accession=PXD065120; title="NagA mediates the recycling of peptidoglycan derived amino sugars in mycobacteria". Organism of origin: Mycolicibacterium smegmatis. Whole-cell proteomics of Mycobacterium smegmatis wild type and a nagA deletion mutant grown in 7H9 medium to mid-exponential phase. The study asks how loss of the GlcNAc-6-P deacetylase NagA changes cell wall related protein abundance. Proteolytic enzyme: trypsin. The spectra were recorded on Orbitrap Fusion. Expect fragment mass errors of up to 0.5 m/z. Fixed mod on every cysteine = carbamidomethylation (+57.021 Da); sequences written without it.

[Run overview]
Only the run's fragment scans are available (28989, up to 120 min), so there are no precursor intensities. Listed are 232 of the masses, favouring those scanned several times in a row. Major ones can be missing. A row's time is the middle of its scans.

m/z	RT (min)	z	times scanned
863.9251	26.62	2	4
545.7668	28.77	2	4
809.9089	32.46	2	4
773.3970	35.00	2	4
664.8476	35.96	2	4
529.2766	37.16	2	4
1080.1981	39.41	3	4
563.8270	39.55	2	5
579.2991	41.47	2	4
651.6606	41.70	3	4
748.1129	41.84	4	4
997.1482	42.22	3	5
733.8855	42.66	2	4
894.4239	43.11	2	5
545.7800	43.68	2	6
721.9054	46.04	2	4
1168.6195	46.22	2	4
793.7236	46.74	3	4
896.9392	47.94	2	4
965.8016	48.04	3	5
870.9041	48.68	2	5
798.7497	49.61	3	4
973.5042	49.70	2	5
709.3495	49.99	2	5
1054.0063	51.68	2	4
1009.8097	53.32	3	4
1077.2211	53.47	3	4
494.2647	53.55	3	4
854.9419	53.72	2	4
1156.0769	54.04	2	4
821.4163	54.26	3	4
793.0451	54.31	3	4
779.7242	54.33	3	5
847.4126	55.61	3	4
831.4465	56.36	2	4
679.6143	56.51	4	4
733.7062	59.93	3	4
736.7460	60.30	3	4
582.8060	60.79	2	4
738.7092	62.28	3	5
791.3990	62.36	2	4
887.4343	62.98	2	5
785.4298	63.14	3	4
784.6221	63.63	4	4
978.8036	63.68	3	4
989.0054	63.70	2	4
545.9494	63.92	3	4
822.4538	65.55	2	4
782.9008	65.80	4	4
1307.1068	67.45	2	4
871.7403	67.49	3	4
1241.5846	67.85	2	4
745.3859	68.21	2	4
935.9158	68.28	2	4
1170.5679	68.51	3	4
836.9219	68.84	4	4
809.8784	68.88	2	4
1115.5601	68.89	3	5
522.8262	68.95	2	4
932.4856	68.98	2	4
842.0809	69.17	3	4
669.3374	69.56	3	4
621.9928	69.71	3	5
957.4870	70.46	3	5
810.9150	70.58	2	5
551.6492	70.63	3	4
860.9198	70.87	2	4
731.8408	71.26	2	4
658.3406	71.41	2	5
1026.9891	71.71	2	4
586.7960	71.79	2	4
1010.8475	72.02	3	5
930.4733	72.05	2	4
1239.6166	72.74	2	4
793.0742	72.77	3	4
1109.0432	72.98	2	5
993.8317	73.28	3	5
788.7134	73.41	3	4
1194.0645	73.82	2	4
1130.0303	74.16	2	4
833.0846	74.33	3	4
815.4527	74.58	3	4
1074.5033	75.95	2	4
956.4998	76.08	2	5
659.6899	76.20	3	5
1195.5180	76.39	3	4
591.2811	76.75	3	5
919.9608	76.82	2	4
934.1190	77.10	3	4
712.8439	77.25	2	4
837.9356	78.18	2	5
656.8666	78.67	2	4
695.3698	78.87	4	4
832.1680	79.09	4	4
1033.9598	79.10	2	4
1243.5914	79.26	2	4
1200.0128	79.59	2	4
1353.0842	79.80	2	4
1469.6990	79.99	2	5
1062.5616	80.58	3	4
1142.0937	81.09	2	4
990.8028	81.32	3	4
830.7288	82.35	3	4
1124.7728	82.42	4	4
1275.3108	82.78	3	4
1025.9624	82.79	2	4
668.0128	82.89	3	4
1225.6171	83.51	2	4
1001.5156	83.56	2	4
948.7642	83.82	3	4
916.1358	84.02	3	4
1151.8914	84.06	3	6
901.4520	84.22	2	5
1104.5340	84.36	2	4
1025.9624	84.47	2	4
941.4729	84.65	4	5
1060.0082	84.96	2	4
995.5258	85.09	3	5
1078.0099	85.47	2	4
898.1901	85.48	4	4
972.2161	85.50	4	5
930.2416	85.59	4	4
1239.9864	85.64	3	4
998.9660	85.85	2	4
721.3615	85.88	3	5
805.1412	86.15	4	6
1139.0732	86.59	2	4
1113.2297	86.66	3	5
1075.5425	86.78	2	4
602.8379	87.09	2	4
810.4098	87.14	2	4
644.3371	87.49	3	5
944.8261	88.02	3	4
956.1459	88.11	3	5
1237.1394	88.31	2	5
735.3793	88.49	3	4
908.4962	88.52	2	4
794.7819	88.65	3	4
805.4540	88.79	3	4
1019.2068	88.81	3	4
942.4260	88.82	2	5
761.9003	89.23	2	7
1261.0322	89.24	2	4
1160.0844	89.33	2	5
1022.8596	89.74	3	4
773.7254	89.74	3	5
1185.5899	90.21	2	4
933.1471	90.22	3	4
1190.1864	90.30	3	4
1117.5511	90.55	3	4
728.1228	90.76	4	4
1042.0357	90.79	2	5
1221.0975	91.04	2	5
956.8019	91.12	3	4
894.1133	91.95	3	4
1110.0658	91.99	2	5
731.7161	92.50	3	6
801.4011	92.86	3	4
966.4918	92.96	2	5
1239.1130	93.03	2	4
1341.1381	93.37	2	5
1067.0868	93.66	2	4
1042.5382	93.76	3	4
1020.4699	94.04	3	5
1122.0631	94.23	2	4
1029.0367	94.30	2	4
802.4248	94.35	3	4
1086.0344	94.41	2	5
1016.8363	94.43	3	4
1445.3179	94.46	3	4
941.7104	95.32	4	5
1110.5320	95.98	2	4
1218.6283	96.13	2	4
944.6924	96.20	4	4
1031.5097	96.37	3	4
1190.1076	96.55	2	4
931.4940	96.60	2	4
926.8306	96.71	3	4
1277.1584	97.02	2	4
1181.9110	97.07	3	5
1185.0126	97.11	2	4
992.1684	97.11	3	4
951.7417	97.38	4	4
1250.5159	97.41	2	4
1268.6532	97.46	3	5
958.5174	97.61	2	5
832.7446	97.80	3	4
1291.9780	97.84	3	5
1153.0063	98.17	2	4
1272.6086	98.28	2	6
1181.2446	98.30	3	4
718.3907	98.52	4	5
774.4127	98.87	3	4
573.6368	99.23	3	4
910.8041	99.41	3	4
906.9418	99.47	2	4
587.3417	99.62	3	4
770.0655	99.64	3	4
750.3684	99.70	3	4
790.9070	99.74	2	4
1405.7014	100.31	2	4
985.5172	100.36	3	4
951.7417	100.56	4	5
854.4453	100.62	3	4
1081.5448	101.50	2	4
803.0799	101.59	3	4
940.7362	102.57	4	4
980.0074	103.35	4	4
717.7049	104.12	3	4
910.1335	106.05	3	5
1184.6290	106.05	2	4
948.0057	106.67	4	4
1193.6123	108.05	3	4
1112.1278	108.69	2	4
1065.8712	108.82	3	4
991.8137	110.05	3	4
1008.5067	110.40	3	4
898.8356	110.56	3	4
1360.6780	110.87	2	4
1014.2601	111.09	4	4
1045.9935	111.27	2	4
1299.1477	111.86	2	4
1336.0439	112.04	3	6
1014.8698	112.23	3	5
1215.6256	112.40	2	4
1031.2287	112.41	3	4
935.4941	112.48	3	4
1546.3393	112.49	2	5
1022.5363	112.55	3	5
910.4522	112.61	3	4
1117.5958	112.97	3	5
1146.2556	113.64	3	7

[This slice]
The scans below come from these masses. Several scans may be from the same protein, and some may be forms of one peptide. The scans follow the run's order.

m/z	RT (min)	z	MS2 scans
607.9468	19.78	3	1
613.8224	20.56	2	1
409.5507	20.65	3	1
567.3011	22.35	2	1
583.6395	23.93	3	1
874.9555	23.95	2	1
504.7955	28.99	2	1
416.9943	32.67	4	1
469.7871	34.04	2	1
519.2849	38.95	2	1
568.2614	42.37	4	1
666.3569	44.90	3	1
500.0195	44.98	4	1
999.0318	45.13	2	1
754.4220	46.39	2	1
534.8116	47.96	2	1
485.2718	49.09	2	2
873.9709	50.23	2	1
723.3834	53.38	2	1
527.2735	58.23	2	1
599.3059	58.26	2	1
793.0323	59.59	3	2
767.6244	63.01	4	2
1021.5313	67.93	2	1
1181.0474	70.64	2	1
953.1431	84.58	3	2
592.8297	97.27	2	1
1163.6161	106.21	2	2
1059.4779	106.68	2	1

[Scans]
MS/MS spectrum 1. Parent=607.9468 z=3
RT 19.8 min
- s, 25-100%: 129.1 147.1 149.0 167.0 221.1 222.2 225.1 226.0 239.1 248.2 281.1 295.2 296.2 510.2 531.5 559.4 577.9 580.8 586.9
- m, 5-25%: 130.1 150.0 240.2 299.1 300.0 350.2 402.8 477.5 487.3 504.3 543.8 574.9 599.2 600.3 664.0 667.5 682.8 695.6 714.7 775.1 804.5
Ranked matches: {"ETHKM(ox)M(ox)LDHYQQTK": 0.90}
Protein: Probable aldehyde dehydrogenase (MSMEG_1543, A0QSN7)
Matched peaks: y(1) (147.1) | y(2) (248.2) | y(4) (504.3) | y(5) (667.5) | y(6) (804.5) | y(6) 2+ (402.8) | y(10) 2+ (664.0) | y(12) 3+ (531.5) | y(1)-H2O (129.1) | y(4)-NH3 (487.3) | b(3)-H2O (350.2)

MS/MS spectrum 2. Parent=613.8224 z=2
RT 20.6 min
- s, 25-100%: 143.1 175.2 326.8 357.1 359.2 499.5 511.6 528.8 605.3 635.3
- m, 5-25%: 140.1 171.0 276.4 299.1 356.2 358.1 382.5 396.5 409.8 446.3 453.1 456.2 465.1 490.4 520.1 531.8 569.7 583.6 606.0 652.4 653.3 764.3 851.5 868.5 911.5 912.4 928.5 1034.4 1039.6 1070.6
Ranked matches: {"AVQFEHRPSR": 0.99}
Protein: Putative transcriptional regulator (MSMEG3892, A4ZHT0)
Matched peaks: y(1) (175.2) | y(3) (359.2) | y(5) (652.4) | y(5) 2+ (326.8) | y(7) (928.5) | y(7) 2+ (465.1) | y(8) 2+ (528.8) | b(2) (171.0) | b(3) (299.1) | b(4) (446.3) | b(7) (868.5) | y(5)-NH3 (635.3) | y(6)-NH3 (764.3) | y(7)-NH3 (911.5) | y(8)-NH3 (1039.6) | b(7)-NH3 (851.5) | a(2) (143.1) | precursor-H2O 2+ (605.3) | y(7)-NH3 isotope (912.4)

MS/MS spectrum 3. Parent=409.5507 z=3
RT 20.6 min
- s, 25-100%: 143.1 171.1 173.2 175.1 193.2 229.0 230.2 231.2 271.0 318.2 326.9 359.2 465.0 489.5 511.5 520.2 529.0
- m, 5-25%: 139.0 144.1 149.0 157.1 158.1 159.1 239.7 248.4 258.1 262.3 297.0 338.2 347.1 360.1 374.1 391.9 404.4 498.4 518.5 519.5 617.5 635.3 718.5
Same neutral mass as scan 2, at another charge and at about the same time. The peaks in common include that scan's b(2), y(1), y(3), y(5) 2+, y(7) 2+ and y(8) 2+.
Ranked matches: {"AVQFEHRPSR": 0.99}
Protein: Putative transcriptional regulator (MSMEG3892, A4ZHT0)
Matched peaks: y(1) (175.1) | y(2) (262.3) | y(3) (359.2) | y(5) 2+ (326.9) | y(7) 2+ (465.0) | y(8) 2+ (529.0) | b(2) (171.1) | y(1)-H2O (157.1) | a(2) (143.1) | a(3) (271.0) | y(3) isotope (360.1)

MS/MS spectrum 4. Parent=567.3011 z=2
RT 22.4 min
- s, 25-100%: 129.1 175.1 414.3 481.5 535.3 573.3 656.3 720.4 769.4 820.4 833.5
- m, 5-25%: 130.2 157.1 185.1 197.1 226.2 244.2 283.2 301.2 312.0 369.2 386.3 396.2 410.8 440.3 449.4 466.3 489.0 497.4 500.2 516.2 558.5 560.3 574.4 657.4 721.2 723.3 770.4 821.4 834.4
Ranked matches: {"GADGLFEIVGR": 0.99}
Protein: AMP-dependent synthetase and ligase (MSMEI_2409, I7G047)
Matched peaks: y(1) (175.1) | y(5) (573.3) | y(6) (720.4) | y(7) (833.5) | b(2) (129.1) | b(3) (244.2) | b(4) (301.2) | b(5) (414.3) | y(1)-H2O (157.1) | b(3)-H2O (226.2) | b(4)-H2O (283.2) | b(5)-H2O (396.2) | precursor-H2O 2+ (558.5) | y(5) isotope (574.4) | y(6) isotope (721.2) | y(7) isotope (834.4)

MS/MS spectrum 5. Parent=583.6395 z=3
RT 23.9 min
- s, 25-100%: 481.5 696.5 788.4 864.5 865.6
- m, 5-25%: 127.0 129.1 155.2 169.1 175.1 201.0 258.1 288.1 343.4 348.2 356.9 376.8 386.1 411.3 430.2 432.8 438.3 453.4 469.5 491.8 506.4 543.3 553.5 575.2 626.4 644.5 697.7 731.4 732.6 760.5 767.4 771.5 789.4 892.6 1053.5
Ranked matches: {"RVTGETSGPPAGVEVHR": 0.99}
Protein: Acetyltransferase, GNAT family (MSMEI_0973, I7FF19)
Matched peaks: y(1) (175.1) | y(3) (411.3) | y(6) (696.5) | y(7) (767.4) | y(8) (864.5) | y(8) 2+ (432.8) | y(9) 2+ (481.5) | y(11) 2+ (553.5) | b(5) (543.3) | b(6) (644.5) | b(7) (731.4) | b(8) (788.4) | b(10) 2+ (491.8) | b(11) (1053.5) | b(6)-H2O (626.4) | a(1) (129.1) | b(8) isotope (789.4) | y(8) isotope (865.6)

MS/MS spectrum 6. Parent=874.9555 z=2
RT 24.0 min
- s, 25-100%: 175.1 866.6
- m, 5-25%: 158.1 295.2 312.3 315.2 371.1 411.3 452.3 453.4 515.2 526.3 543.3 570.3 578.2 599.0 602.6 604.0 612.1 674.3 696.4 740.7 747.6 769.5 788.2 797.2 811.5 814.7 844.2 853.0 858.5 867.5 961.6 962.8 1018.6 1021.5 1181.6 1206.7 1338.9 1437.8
Same neutral mass as scan 5, at another charge and at about the same time. The peaks in common include that scan's b(5), y(1), y(3) and y(6).
Ranked matches: {"RVTGETSGPPAGVEVHR": 0.99}
Protein: Acetyltransferase, GNAT family (MSMEI_0973, I7FF19)
Matched peaks: y(1) (175.1) | y(2) (312.3) | y(3) (411.3) | y(6) (696.4) | y(9) (961.6) | y(10) (1018.6) | y(12) (1206.7) | y(12) 2+ (604.0) | y(15) 2+ (747.6) | y(16) 2+ (797.2) | b(5) (543.3) | b(14) (1338.9) | b(15) (1437.8) | y(1)-NH3 (158.1) | y(2)-NH3 (295.2) | b(5)-NH3 (526.3) | a(5) (515.2) | a(13) (1181.6)

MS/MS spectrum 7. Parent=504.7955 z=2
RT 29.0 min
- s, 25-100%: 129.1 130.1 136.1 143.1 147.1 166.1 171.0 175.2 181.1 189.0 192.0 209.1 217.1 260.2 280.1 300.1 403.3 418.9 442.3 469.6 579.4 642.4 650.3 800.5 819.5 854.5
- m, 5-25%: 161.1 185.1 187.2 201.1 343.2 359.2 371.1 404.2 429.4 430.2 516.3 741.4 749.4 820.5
Ranked matches: {"AHAADIAVLK": 0.99}
Protein: o-succinylbenzoate synthase (menC, A0QRG0)
Matched peaks: y(1) (147.1) | y(2) (260.2) | y(3) (359.2) | y(8) (800.5) | y(9) 2+ (469.6) | b(2) (209.1) | b(3) (280.1) | b(6) (579.4) | b(7) (650.3) | b(8) (749.4) | y(1)-H2O (129.1) | y(1)-NH3 (130.1) | a(2) (181.1)

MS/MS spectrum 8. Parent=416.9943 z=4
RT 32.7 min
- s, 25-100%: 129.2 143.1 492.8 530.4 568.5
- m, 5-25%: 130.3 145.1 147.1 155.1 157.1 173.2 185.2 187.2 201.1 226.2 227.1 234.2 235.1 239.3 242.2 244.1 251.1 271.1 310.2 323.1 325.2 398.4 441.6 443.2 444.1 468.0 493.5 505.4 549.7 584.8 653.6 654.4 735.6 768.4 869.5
Ranked matches: {"SRPGVALVTLNRPER": 0.99}
Protein: Enoyl-CoA hydratase (echA12, I7G1B9)
Matched peaks: y(7) 2+ (443.2) | y(8) 2+ (492.8) | y(9) 2+ (549.7) | y(10) 2+ (584.8) | b(2) (244.1) | b(4) (398.4) | b(6) (568.5) | b(9) 2+ (441.6) | b(2)-H2O (226.2)

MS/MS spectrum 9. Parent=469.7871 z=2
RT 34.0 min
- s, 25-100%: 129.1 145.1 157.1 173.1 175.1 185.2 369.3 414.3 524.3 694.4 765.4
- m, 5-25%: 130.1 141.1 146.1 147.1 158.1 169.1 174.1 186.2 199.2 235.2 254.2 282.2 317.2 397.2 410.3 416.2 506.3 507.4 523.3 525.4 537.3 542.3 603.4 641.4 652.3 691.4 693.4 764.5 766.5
Ranked matches: {"AILVKPPSN": 0.99}
Protein: Acetyltransferase, GNAT family (MSMEI_0973, I7FF19)
Matched peaks: y(3) (317.2) | y(4) (414.3) | y(5) (542.3) | y(6) (641.4) | b(2) (185.2) | b(5)-H2O (507.4) | a(2) (157.1) | y(4)-NH3 or b(4) (397.2)

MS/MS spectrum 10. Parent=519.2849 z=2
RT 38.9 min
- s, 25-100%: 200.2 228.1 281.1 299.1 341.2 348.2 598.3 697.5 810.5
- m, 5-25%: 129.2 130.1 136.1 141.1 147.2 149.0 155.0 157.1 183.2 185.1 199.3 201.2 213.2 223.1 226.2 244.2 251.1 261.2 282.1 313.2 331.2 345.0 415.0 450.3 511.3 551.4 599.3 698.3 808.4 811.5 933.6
Ranked matches: {"NLLVSYSNK": 0.99}
Protein: Probable aldehyde dehydrogenase (MSMEG_1543, A0QSN7)
Matched peaks: y(1) (147.2) | y(2) (261.2) | y(3) (348.2) | y(4) (511.3) | y(5) (598.3) | y(6) (697.5) | y(7) (810.5) | b(2) (228.1) | b(3) (341.2) | y(1)-H2O (129.2) | y(2)-NH3 (244.2) | y(3)-NH3 (331.2) | a(2) (200.2) | a(3) (313.2) | immonium Y (136.1) | y(5) isotope (599.3) | y(6) isotope (698.3) | y(7) isotope (811.5)

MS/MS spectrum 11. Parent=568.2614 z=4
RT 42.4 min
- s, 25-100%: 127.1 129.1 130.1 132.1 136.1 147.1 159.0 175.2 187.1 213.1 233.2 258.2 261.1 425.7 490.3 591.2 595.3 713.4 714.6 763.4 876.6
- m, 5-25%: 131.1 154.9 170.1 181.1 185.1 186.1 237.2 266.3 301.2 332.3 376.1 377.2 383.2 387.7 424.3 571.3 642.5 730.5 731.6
Ranked matches: {"VWTNCYHQYPAHAAFGGYK": 0.90}
Protein: Probable aldehyde dehydrogenase (MSMEG_1543, A0QSN7)
Matched peaks: y(1) (147.1) | y(4) (424.3) | y(5) (571.3) | y(6) (642.5) | y(7) (713.4) | y(8) 2+ (425.7) | y(11) 2+ (591.2) | y(1)-H2O (129.1) | a(2) (258.2) | immonium Y (136.1) | immonium W (159.0)

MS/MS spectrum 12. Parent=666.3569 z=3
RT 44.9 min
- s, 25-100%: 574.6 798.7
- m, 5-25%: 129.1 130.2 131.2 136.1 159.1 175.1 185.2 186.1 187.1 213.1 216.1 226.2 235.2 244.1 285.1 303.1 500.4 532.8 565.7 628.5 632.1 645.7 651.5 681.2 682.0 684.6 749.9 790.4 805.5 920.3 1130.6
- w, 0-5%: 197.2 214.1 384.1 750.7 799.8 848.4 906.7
Ranked matches: {"SAGSVPHVDGLTRPTYALR": 0.99}
Protein: Enoyl-CoA hydratase (echA12, I7G1B9)
Matched peaks: y(1) (175.1) | y(10) 2+ (574.6) | y(11) 2+ (632.1) | y(12) 2+ (681.2) | y(13) 2+ (749.9) | y(13) 3+ (500.4) | y(14) 2+ (798.7) | y(14) 3+ (532.8) | y(15) 2+ (848.4) | y(17) 2+ (920.3) | b(2) (159.1) | b(3) (216.1) | b(4) (303.1) | y(10)-NH3 (1130.6) | b(4)-H2O (285.1) | b(5)-H2O (384.1) | a(2) (131.2) | immonium Y (136.1)

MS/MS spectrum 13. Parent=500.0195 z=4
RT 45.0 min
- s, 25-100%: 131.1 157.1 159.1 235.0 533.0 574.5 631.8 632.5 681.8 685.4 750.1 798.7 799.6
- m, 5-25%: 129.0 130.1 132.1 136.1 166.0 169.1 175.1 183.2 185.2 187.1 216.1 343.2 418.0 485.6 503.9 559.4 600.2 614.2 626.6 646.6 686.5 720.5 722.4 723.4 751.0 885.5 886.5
Same neutral mass as scan 12, in a different charge state and at about the same time. Shared peaks include that scan's b(2), b(3), y(1), y(10) 2+, y(11) 2+, y(13) 2+, y(14) 2+ and y(14) 3+.
Ranked matches: {"SAGSVPHVDGLTRPTYALR": 0.99}
Protein: Enoyl-CoA hydratase (echA12, I7G1B9)
Matched peaks: y(1) (175.1) | y(6) (720.5) | y(10) 2+ (574.5) | y(11) 2+ (631.8) | y(12) 2+ (681.8) | y(13) 2+ (750.1) | y(14) 2+ (798.7) | y(14) 3+ (533.0) | b(2) (159.1) | b(3) (216.1) | y(1)-H2O (157.1) | a(2) (131.1) | immonium Y (136.1)

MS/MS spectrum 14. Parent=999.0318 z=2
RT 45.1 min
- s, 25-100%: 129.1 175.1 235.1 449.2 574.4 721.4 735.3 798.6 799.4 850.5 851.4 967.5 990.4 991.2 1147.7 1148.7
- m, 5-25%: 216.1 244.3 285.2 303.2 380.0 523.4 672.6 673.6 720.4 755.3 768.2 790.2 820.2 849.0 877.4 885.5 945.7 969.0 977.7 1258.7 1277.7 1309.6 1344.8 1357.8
The same neutral mass as scan 13, at another charge and at about the same time. Recurring here: scan 13's b(3), y(1), y(6), y(10) 2+ and y(14) 2+.
Ranked matches: {"SAGSVPHVDGLTRPTYALR": 0.99}
Protein: Enoyl-CoA hydratase (echA12, I7G1B9)
Matched peaks: y(1) (175.1) | y(6) (720.4) | y(8) (977.7) | y(10) (1147.7) | y(10) 2+ (574.4) | y(14) 2+ (798.6) | b(3) (216.1) | b(4) (303.2) | b(8) (735.3) | b(9) (850.5) | b(13) (1277.7) | b(16) 2+ (820.2) | y(12)-NH3 (1344.8) | y(12)-H2O 2+ (672.6) | b(4)-H2O (285.2) | precursor-H2O 2+ (990.4) | b(9) isotope (851.4) | y(10) isotope (1148.7)

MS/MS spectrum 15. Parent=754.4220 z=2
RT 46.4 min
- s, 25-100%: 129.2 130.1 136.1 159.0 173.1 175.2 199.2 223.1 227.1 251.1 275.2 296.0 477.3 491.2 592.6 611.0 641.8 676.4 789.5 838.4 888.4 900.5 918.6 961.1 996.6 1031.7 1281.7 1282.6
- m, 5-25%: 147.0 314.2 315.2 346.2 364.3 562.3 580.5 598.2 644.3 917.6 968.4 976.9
Ranked matches: {"ILSYIEIGKSEGAK": 0.99}
Protein: Probable aldehyde dehydrogenase (MSMEG_1543, A0QSN7)
Matched peaks: y(1) (147.0) | y(3) (275.2) | y(5) (491.2) | y(7) (676.4) | y(8) (789.5) | y(9) (918.6) | y(10) (1031.7) | y(11) 2+ (598.2) | y(12) (1281.7) | b(2) (227.1) | b(3) (314.2) | b(4) (477.3) | y(1)-H2O (129.2) | a(2) (199.2) | immonium Y (136.1) | y(12) isotope (1282.6)

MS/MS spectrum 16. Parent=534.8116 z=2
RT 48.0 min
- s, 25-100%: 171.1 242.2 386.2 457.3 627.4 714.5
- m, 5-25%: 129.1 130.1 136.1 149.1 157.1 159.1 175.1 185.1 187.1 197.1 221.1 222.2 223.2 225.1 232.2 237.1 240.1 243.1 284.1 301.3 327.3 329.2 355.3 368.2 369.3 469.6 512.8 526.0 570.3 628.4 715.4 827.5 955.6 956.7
Ranked matches: {"LGALSGLAGPGR": 0.99}
Protein: DHH family protein (MSMEG_2630, A0QVM9)
Matched peaks: y(1) (175.1) | y(2) (232.2) | y(3) (329.2) | y(4) (386.2) | y(5) (457.3) | y(6) (570.3) | y(7) (627.4) | y(8) (714.5) | y(9) (827.5) | y(11) (955.6) | b(2) (171.1) | b(3) (242.2) | b(4) (355.3) | y(1)-H2O (157.1) | y(4)-H2O (368.2) | y(4)-NH3 (369.3) | a(4) (327.3) | precursor-H2O 2+ (526.0) | y(7) isotope (628.4) | y(8) isotope (715.4) | y(11) isotope (956.7)

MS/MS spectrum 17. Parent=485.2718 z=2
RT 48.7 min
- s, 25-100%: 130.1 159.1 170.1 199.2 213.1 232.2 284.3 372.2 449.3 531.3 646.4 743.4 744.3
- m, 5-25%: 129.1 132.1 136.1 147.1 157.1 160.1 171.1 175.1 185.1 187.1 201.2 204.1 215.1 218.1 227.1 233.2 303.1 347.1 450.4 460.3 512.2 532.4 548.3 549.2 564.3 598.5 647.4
Ranked matches: {"LLPDALDGR": 0.99}
Protein: DHH family protein (MSMEG_2630, A0QVM9)
Matched peaks: y(1) (175.1) | y(2) (232.2) | y(3) (347.1) | y(4) (460.3) | y(5) (531.3) | y(6) (646.4) | y(7) (743.4) | y(7) 2+ (372.2) | b(2) (227.1) | y(1)-H2O (157.1) | y(2)-NH3 (215.1) | a(2) (199.2) | y(5) isotope (532.4) | y(6) isotope (647.4) | y(7) isotope (744.3)

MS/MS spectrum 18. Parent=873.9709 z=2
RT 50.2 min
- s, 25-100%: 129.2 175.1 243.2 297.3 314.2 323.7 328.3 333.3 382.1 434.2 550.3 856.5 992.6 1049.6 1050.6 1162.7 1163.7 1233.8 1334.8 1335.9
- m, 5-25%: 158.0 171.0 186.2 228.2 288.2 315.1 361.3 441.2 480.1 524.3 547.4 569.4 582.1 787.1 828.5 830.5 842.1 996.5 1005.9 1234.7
Ranked matches: {"ANQVTALGGTVTATTSVR": 0.99}
Protein: DUF3000 domain-containing protein (MSMEG_2779, A0QW22)
Matched peaks: y(1) (175.1) | y(3) (361.3) | y(10) (992.6) | y(11) (1049.6) | y(12) (1162.7) | y(12) 2+ (582.1) | y(13) (1233.8) | y(14) (1334.8) | b(2) (186.2) | b(3) (314.2) | b(3)-NH3 (297.3) | a(2) or y(1)-NH3 (158.0) | y(11) isotope (1050.6) | y(13) isotope (1234.7) | y(14) isotope (1335.9)

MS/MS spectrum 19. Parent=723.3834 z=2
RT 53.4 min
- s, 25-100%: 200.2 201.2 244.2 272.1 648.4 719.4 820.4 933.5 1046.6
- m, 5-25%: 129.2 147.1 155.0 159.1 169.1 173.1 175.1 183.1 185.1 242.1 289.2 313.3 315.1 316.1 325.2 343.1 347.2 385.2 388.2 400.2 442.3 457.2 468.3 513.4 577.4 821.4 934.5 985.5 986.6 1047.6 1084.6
Ranked matches: {"AEAQLITAATEATR": 0.99}
Protein: Acetyltransferase, GNAT family (MSMEI_0973, I7FF19)
Matched peaks: y(1) (175.1) | y(3) (347.2) | y(5) (577.4) | y(6) (648.4) | y(7) (719.4) | y(8) (820.4) | y(9) (933.5) | y(10) (1046.6) | b(2) (201.2) | b(3) (272.1) | b(4) (400.2) | b(2)-H2O (183.1) | a(2) (173.1) | a(3) (244.2) | y(8) isotope (821.4) | y(9) isotope (934.5) | y(10) isotope (1047.6)

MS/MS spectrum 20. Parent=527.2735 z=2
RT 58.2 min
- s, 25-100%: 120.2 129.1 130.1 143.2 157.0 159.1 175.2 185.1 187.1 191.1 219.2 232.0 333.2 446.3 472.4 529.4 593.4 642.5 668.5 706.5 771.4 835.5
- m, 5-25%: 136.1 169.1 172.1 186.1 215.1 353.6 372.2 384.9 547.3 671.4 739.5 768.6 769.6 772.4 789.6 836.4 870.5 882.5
Ranked matches: {"AFEIM(ox)LTGR": 0.99}
Protein: Enoyl-CoA hydratase (echA12, I7G1B9)
Matched peaks: y(1) (175.2) | y(3) (333.2) | y(4) (446.3) | y(5) (593.4) | y(6) (706.5) | y(7) (835.5) | b(2) (219.2) | y(2)-NH3 (215.1) | a(2) (191.1) | immonium F (120.2) | y(7) isotope (836.4)

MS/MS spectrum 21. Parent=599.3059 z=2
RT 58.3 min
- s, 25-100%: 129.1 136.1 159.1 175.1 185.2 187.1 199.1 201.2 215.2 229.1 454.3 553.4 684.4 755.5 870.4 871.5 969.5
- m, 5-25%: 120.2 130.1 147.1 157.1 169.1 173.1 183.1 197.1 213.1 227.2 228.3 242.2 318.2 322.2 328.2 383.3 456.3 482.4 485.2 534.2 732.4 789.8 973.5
Ranked matches: {"DLVDAMVAHAR": 0.99}
Protein: CysO-cysteine peptidase (MSMEI_4780, I7FR33)
Matched peaks: y(1) (175.1) | y(3) (383.3) | y(4) (454.3) | y(5) (553.4) | y(6) (684.4) | y(7) (755.5) | y(8) (870.4) | y(9) (969.5) | y(9) 2+ (485.2) | b(2) (229.1) | b(3) (328.2) | y(1)-H2O (157.1) | a(2) (201.2) | y(8) isotope (871.5)

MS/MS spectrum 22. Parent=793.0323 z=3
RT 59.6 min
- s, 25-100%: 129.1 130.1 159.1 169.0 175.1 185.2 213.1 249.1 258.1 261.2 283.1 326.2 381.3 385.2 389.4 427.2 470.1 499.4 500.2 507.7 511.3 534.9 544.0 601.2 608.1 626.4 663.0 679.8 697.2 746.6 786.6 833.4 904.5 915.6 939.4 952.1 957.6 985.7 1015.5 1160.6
Ranked matches: {"QGDPLDTETM(ox)IGAQASNDQLEK": 0.90}
Protein: Probable aldehyde dehydrogenase (MSMEG_1543, A0QSN7)
Matched peaks: y(3) (389.4) | y(7) (833.4) | y(8) (904.5) | y(11) (1160.6) | b(5) (511.3) | b(6) (626.4) | y(1)-H2O (129.1) | b(3)-H2O (283.1) | b(9)-H2O (939.4)

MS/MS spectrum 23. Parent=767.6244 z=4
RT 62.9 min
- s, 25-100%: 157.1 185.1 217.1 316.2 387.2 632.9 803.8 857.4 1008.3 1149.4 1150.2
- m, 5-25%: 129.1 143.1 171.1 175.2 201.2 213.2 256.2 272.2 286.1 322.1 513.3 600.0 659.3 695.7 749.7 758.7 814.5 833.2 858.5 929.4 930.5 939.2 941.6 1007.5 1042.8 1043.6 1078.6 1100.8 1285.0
Ranked matches: {"TDVAIAAEPDAHYVLISTRDPDEHEFR": 0.99}
Protein: CysO-cysteine peptidase (MSMEI_4780, I7FR33)
Matched peaks: y(1) (175.2) | y(2) (322.1) | y(7) (929.4) | y(14) 2+ (857.4) | y(15) 2+ (939.2) | y(16) 2+ (1007.5) | y(17) 3+ (695.7) | y(18) 2+ (1100.8) | y(19) 2+ (1149.4) | y(21) 3+ (833.2) | y(22) 2+ (1285.0) | b(2) (217.1) | b(3) (316.2) | b(4) (387.2) | y(1)-H2O (157.1)

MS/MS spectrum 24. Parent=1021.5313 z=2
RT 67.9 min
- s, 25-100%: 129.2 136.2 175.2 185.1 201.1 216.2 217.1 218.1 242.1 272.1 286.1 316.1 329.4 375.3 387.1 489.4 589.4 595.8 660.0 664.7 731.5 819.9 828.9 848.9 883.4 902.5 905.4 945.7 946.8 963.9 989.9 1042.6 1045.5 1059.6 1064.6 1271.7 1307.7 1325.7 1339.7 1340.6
Relative to scan 23, the neutral mass is about 1025.42 Da lighter. Recurring here: that scan's b(2), b(3), b(4) and y(1).
Ranked matches: {"TDVAIAAEPDAHYVLISTR": 0.90}
Protein: CysO-cysteine peptidase (MSMEI_4780, I7FR33)
Matched peaks: y(1) (175.2) | y(5) (589.4) | y(9) (1059.6) | y(11) (1271.7) | y(15) 2+ (828.9) | b(2) (217.1) | b(3) (316.1) | b(4) (387.1) | immonium Y (136.2)

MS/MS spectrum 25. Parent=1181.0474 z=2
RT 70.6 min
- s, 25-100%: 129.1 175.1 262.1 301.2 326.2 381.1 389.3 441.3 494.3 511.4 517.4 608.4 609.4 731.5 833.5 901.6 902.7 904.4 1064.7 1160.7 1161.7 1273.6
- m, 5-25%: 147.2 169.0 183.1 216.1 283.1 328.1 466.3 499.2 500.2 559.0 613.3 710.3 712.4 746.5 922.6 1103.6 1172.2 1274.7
Relative to scan 22, the neutral mass is about 15.99 Da lighter. Recurring here: scan 22's b(5), y(3), y(7), y(8) and y(11).
Ranked matches: {"QGDPLDTETMIGAQASNDQLEK": 0.99}
Protein: Probable aldehyde dehydrogenase (MSMEG_1543, A0QSN7)
Matched peaks: y(1) (147.2) | y(3) (389.3) | y(4) (517.4) | y(6) (746.5) | y(7) (833.5) | y(8) (904.4) | y(10) (1103.6) | y(11) (1160.7) | y(12) (1273.6) | b(3) (301.2) | b(5) (511.4) | y(1)-H2O (129.1) | y(4)-H2O (499.2) | y(4)-NH3 (500.2) | b(2)-NH3 (169.0) | b(3)-H2O (283.1) | b(4)-NH3 (381.1) | b(5)-NH3 (494.3) | b(6)-H2O (608.4) | b(7)-NH3 (710.3) | precursor-H2O 2+ (1172.2) | y(11) isotope (1161.7) | y(12) isotope (1274.7)

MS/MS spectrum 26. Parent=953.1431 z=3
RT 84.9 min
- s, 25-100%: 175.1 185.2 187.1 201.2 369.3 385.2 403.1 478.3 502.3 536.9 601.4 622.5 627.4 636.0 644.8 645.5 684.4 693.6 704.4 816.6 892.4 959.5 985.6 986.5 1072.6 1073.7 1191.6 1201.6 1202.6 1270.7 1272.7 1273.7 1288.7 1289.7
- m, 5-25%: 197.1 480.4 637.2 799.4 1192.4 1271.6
Ranked matches: {"IADRMEENLESIALAESWDNGKPIR": 0.99}
Protein: Probable aldehyde dehydrogenase (MSMEG_1543, A0QSN7)
Matched peaks: y(1) (175.1) | y(3) (385.2) | y(6) (684.4) | y(7) (799.4) | y(8) (985.6) | y(11) (1272.7) | y(12) 2+ (693.6) | b(2) (185.2) | b(8) (959.5) | b(8) 2+ (480.4) | b(11) (1288.7) | b(11) 2+ (644.8) | b(9) 2+ or y(9) 2+ (536.9) | b(10) 2+ or y(10) 2+ (601.4) | y(9) or b(9) (1072.6) | y(10) or b(10) (1201.6) | y(11) isotope (1273.7) | b(11) isotope (1289.7)

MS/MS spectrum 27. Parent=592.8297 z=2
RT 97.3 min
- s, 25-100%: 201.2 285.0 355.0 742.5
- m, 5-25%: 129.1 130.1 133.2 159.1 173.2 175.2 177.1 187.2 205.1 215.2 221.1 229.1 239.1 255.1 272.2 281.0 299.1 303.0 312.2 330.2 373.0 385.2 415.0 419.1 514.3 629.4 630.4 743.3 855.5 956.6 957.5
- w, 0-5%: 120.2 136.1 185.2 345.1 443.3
Ranked matches: {"DITILDELPR": 0.99}
Protein: Long-chain-fatty-acid--CoA ligase FadD13 (MSMEG_0304, A0QP81)
Matched peaks: y(1) (175.2) | y(2) (272.2) | y(3) (385.2) | y(4) (514.3) | y(5) (629.4) | y(6) (742.5) | y(7) (855.5) | y(8) (956.6) | b(2) (229.1) | b(3) (330.2) | b(4) (443.3) | y(2)-NH3 (255.1) | b(3)-H2O (312.2) | a(2) (201.2) | y(5) isotope (630.4) | y(6) isotope (743.3) | y(8) isotope (957.5)

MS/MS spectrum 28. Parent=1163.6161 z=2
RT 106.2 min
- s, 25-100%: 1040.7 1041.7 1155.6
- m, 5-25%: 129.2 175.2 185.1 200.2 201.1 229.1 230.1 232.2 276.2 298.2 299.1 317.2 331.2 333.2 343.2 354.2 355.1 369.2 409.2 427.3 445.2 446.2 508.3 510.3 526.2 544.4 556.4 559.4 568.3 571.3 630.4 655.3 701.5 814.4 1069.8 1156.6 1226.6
Ranked matches: {"GSATQVELSNLADPEIAALLTGR": 0.99}
Protein: Acetyltransferase, GNAT family (MSMEI_0973, I7FF19)
Matched peaks: y(1) (175.2) | y(2) (232.2) | y(3) (333.2) | y(4) (446.2) | y(5) (559.4) | y(6) (630.4) | y(7) (701.5) | y(8) (814.4) | y(10) (1040.7) | y(11) (1155.6) | y(12) (1226.6) | b(4) (317.2) | b(5) (445.2) | b(6) (544.4) | b(4)-H2O (299.1) | b(5)-H2O (427.3) | b(6)-H2O (526.2) | b(7)-H2O (655.3) | y(10) isotope (1041.7) | y(11) isotope (1156.6)

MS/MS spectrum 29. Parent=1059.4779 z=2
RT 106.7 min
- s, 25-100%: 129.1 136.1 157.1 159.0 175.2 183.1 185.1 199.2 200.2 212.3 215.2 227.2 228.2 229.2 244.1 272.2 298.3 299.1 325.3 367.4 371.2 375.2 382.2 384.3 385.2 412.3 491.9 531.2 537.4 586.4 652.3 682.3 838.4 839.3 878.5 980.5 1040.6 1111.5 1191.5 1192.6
Ranked matches: {"SPNIFFSDVMAAADDFQDK": 0.90}
Protein: a variant or close relative of Probable aldehyde dehydrogenase (MSMEG_1543, A0QSN7)
Matched peaks: y(4) (537.4) | y(5) (652.3) | y(7) (838.4) | y(9) (980.5) | y(10) (1111.5) | b(2) (185.1) | b(3) (299.1) | b(4) (412.3) | y(1)-H2O (129.1) | a(2) (157.1) | a(4) (384.3)

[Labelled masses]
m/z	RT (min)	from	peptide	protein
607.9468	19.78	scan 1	ETHKM(ox)M(ox)LDHYQQTK	Probable aldehyde dehydrogenase (A0QSN7)
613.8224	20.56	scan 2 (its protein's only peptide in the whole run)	AVQFEHRPSR	Putative transcriptional regulator (A4ZHT0) (rests on one peptide)
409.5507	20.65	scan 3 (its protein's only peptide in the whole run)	AVQFEHRPSR	Putative transcriptional regulator (A4ZHT0) (rests on one peptide)
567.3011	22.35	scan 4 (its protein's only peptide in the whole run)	GADGLFEIVGR	AMP-dependent synthetase and ligase (I7G047) (rests on one peptide)
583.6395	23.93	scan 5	RVTGETSGPPAGVEVHR	Acetyltransferase, GNAT family (I7FF19)
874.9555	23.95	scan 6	RVTGETSGPPAGVEVHR	Acetyltransferase, GNAT family (I7FF19)
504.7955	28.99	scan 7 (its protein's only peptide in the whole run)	AHAADIAVLK	menC (rests on one peptide)
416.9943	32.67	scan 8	SRPGVALVTLNRPER	echA12
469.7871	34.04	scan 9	AILVKPPSN	Acetyltransferase, GNAT family (I7FF19)
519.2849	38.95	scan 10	NLLVSYSNK	Probable aldehyde dehydrogenase (A0QSN7)
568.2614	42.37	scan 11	VWTNCYHQYPAHAAFGGYK	Probable aldehyde dehydrogenase (A0QSN7)
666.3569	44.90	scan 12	SAGSVPHVDGLTRPTYALR	echA12
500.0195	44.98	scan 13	SAGSVPHVDGLTRPTYALR	echA12
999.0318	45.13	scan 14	SAGSVPHVDGLTRPTYALR	echA12
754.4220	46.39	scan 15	ILSYIEIGKSEGAK	Probable aldehyde dehydrogenase (A0QSN7)
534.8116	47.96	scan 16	LGALSGLAGPGR	DHH family protein (A0QVM9)
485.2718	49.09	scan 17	LLPDALDGR	DHH family protein (A0QVM9)
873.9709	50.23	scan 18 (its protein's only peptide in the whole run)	ANQVTALGGTVTATTSVR	DUF3000 domain-containing protein (A0QW22) (rests on one peptide)
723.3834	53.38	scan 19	AEAQLITAATEATR	Acetyltransferase, GNAT family (I7FF19)
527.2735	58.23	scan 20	AFEIM(ox)LTGR	echA12
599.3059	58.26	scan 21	DLVDAMVAHAR	CysO-cysteine peptidase (I7FR33)
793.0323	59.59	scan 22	QGDPLDTETM(ox)IGAQASNDQLEK	Probable aldehyde dehydrogenase (A0QSN7)
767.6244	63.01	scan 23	TDVAIAAEPDAHYVLISTRDPDEHEFR	CysO-cysteine peptidase (I7FR33)
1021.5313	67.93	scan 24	TDVAIAAEPDAHYVLISTR	CysO-cysteine peptidase (I7FR33)
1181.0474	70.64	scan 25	QGDPLDTETMIGAQASNDQLEK	Probable aldehyde dehydrogenase (A0QSN7)
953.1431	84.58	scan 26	IADRMEENLESIALAESWDNGKPIR	Probable aldehyde dehydrogenase (A0QSN7)
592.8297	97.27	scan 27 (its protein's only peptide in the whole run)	DITILDELPR	Long-chain-fatty-acid--CoA ligase FadD13 (A0QP81) (rests on one peptide)
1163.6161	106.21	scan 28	GSATQVELSNLADPEIAALLTGR	Acetyltransferase, GNAT family (I7FF19)
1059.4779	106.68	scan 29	SPNIFFSDVMAAADDFQDK	a variant or close relative of Probable aldehyde dehydrogenase (A0QSN7)

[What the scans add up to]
- Scans 1, 10, 11, 15, 22, 25, 26 and 29: 7 peptides of Probable aldehyde dehydrogenase (MSMEG_1543, A0QSN7) or of its close relatives.
- Scans 5, 6, 9, 19 and 28: 4 peptides of Acetyltransferase, GNAT family (MSMEI_0973, I7FF19). These scans cover residues 27-40, 93-115, 129-145 and 277-285 of its 285 residues.
- Scans 8, 12, 13, 14 and 20: 3 peptides of Enoyl-CoA hydratase (echA12, I7G1B9). These scans cover residues 15-29, 74-92 and 170-178 of its 275 residues.
- Scans 16 and 17: 2 peptides of DHH family protein (MSMEG_2630, A0QVM9). These scans cover residues 117-128 and 238-246 of its 340 residues.
- Scans 21, 23 and 24: 3 peptides of CysO-cysteine peptidase (MSMEI_4780, I7FR33). These scans cover residues 7-17 and 91-117 of its 138 residues.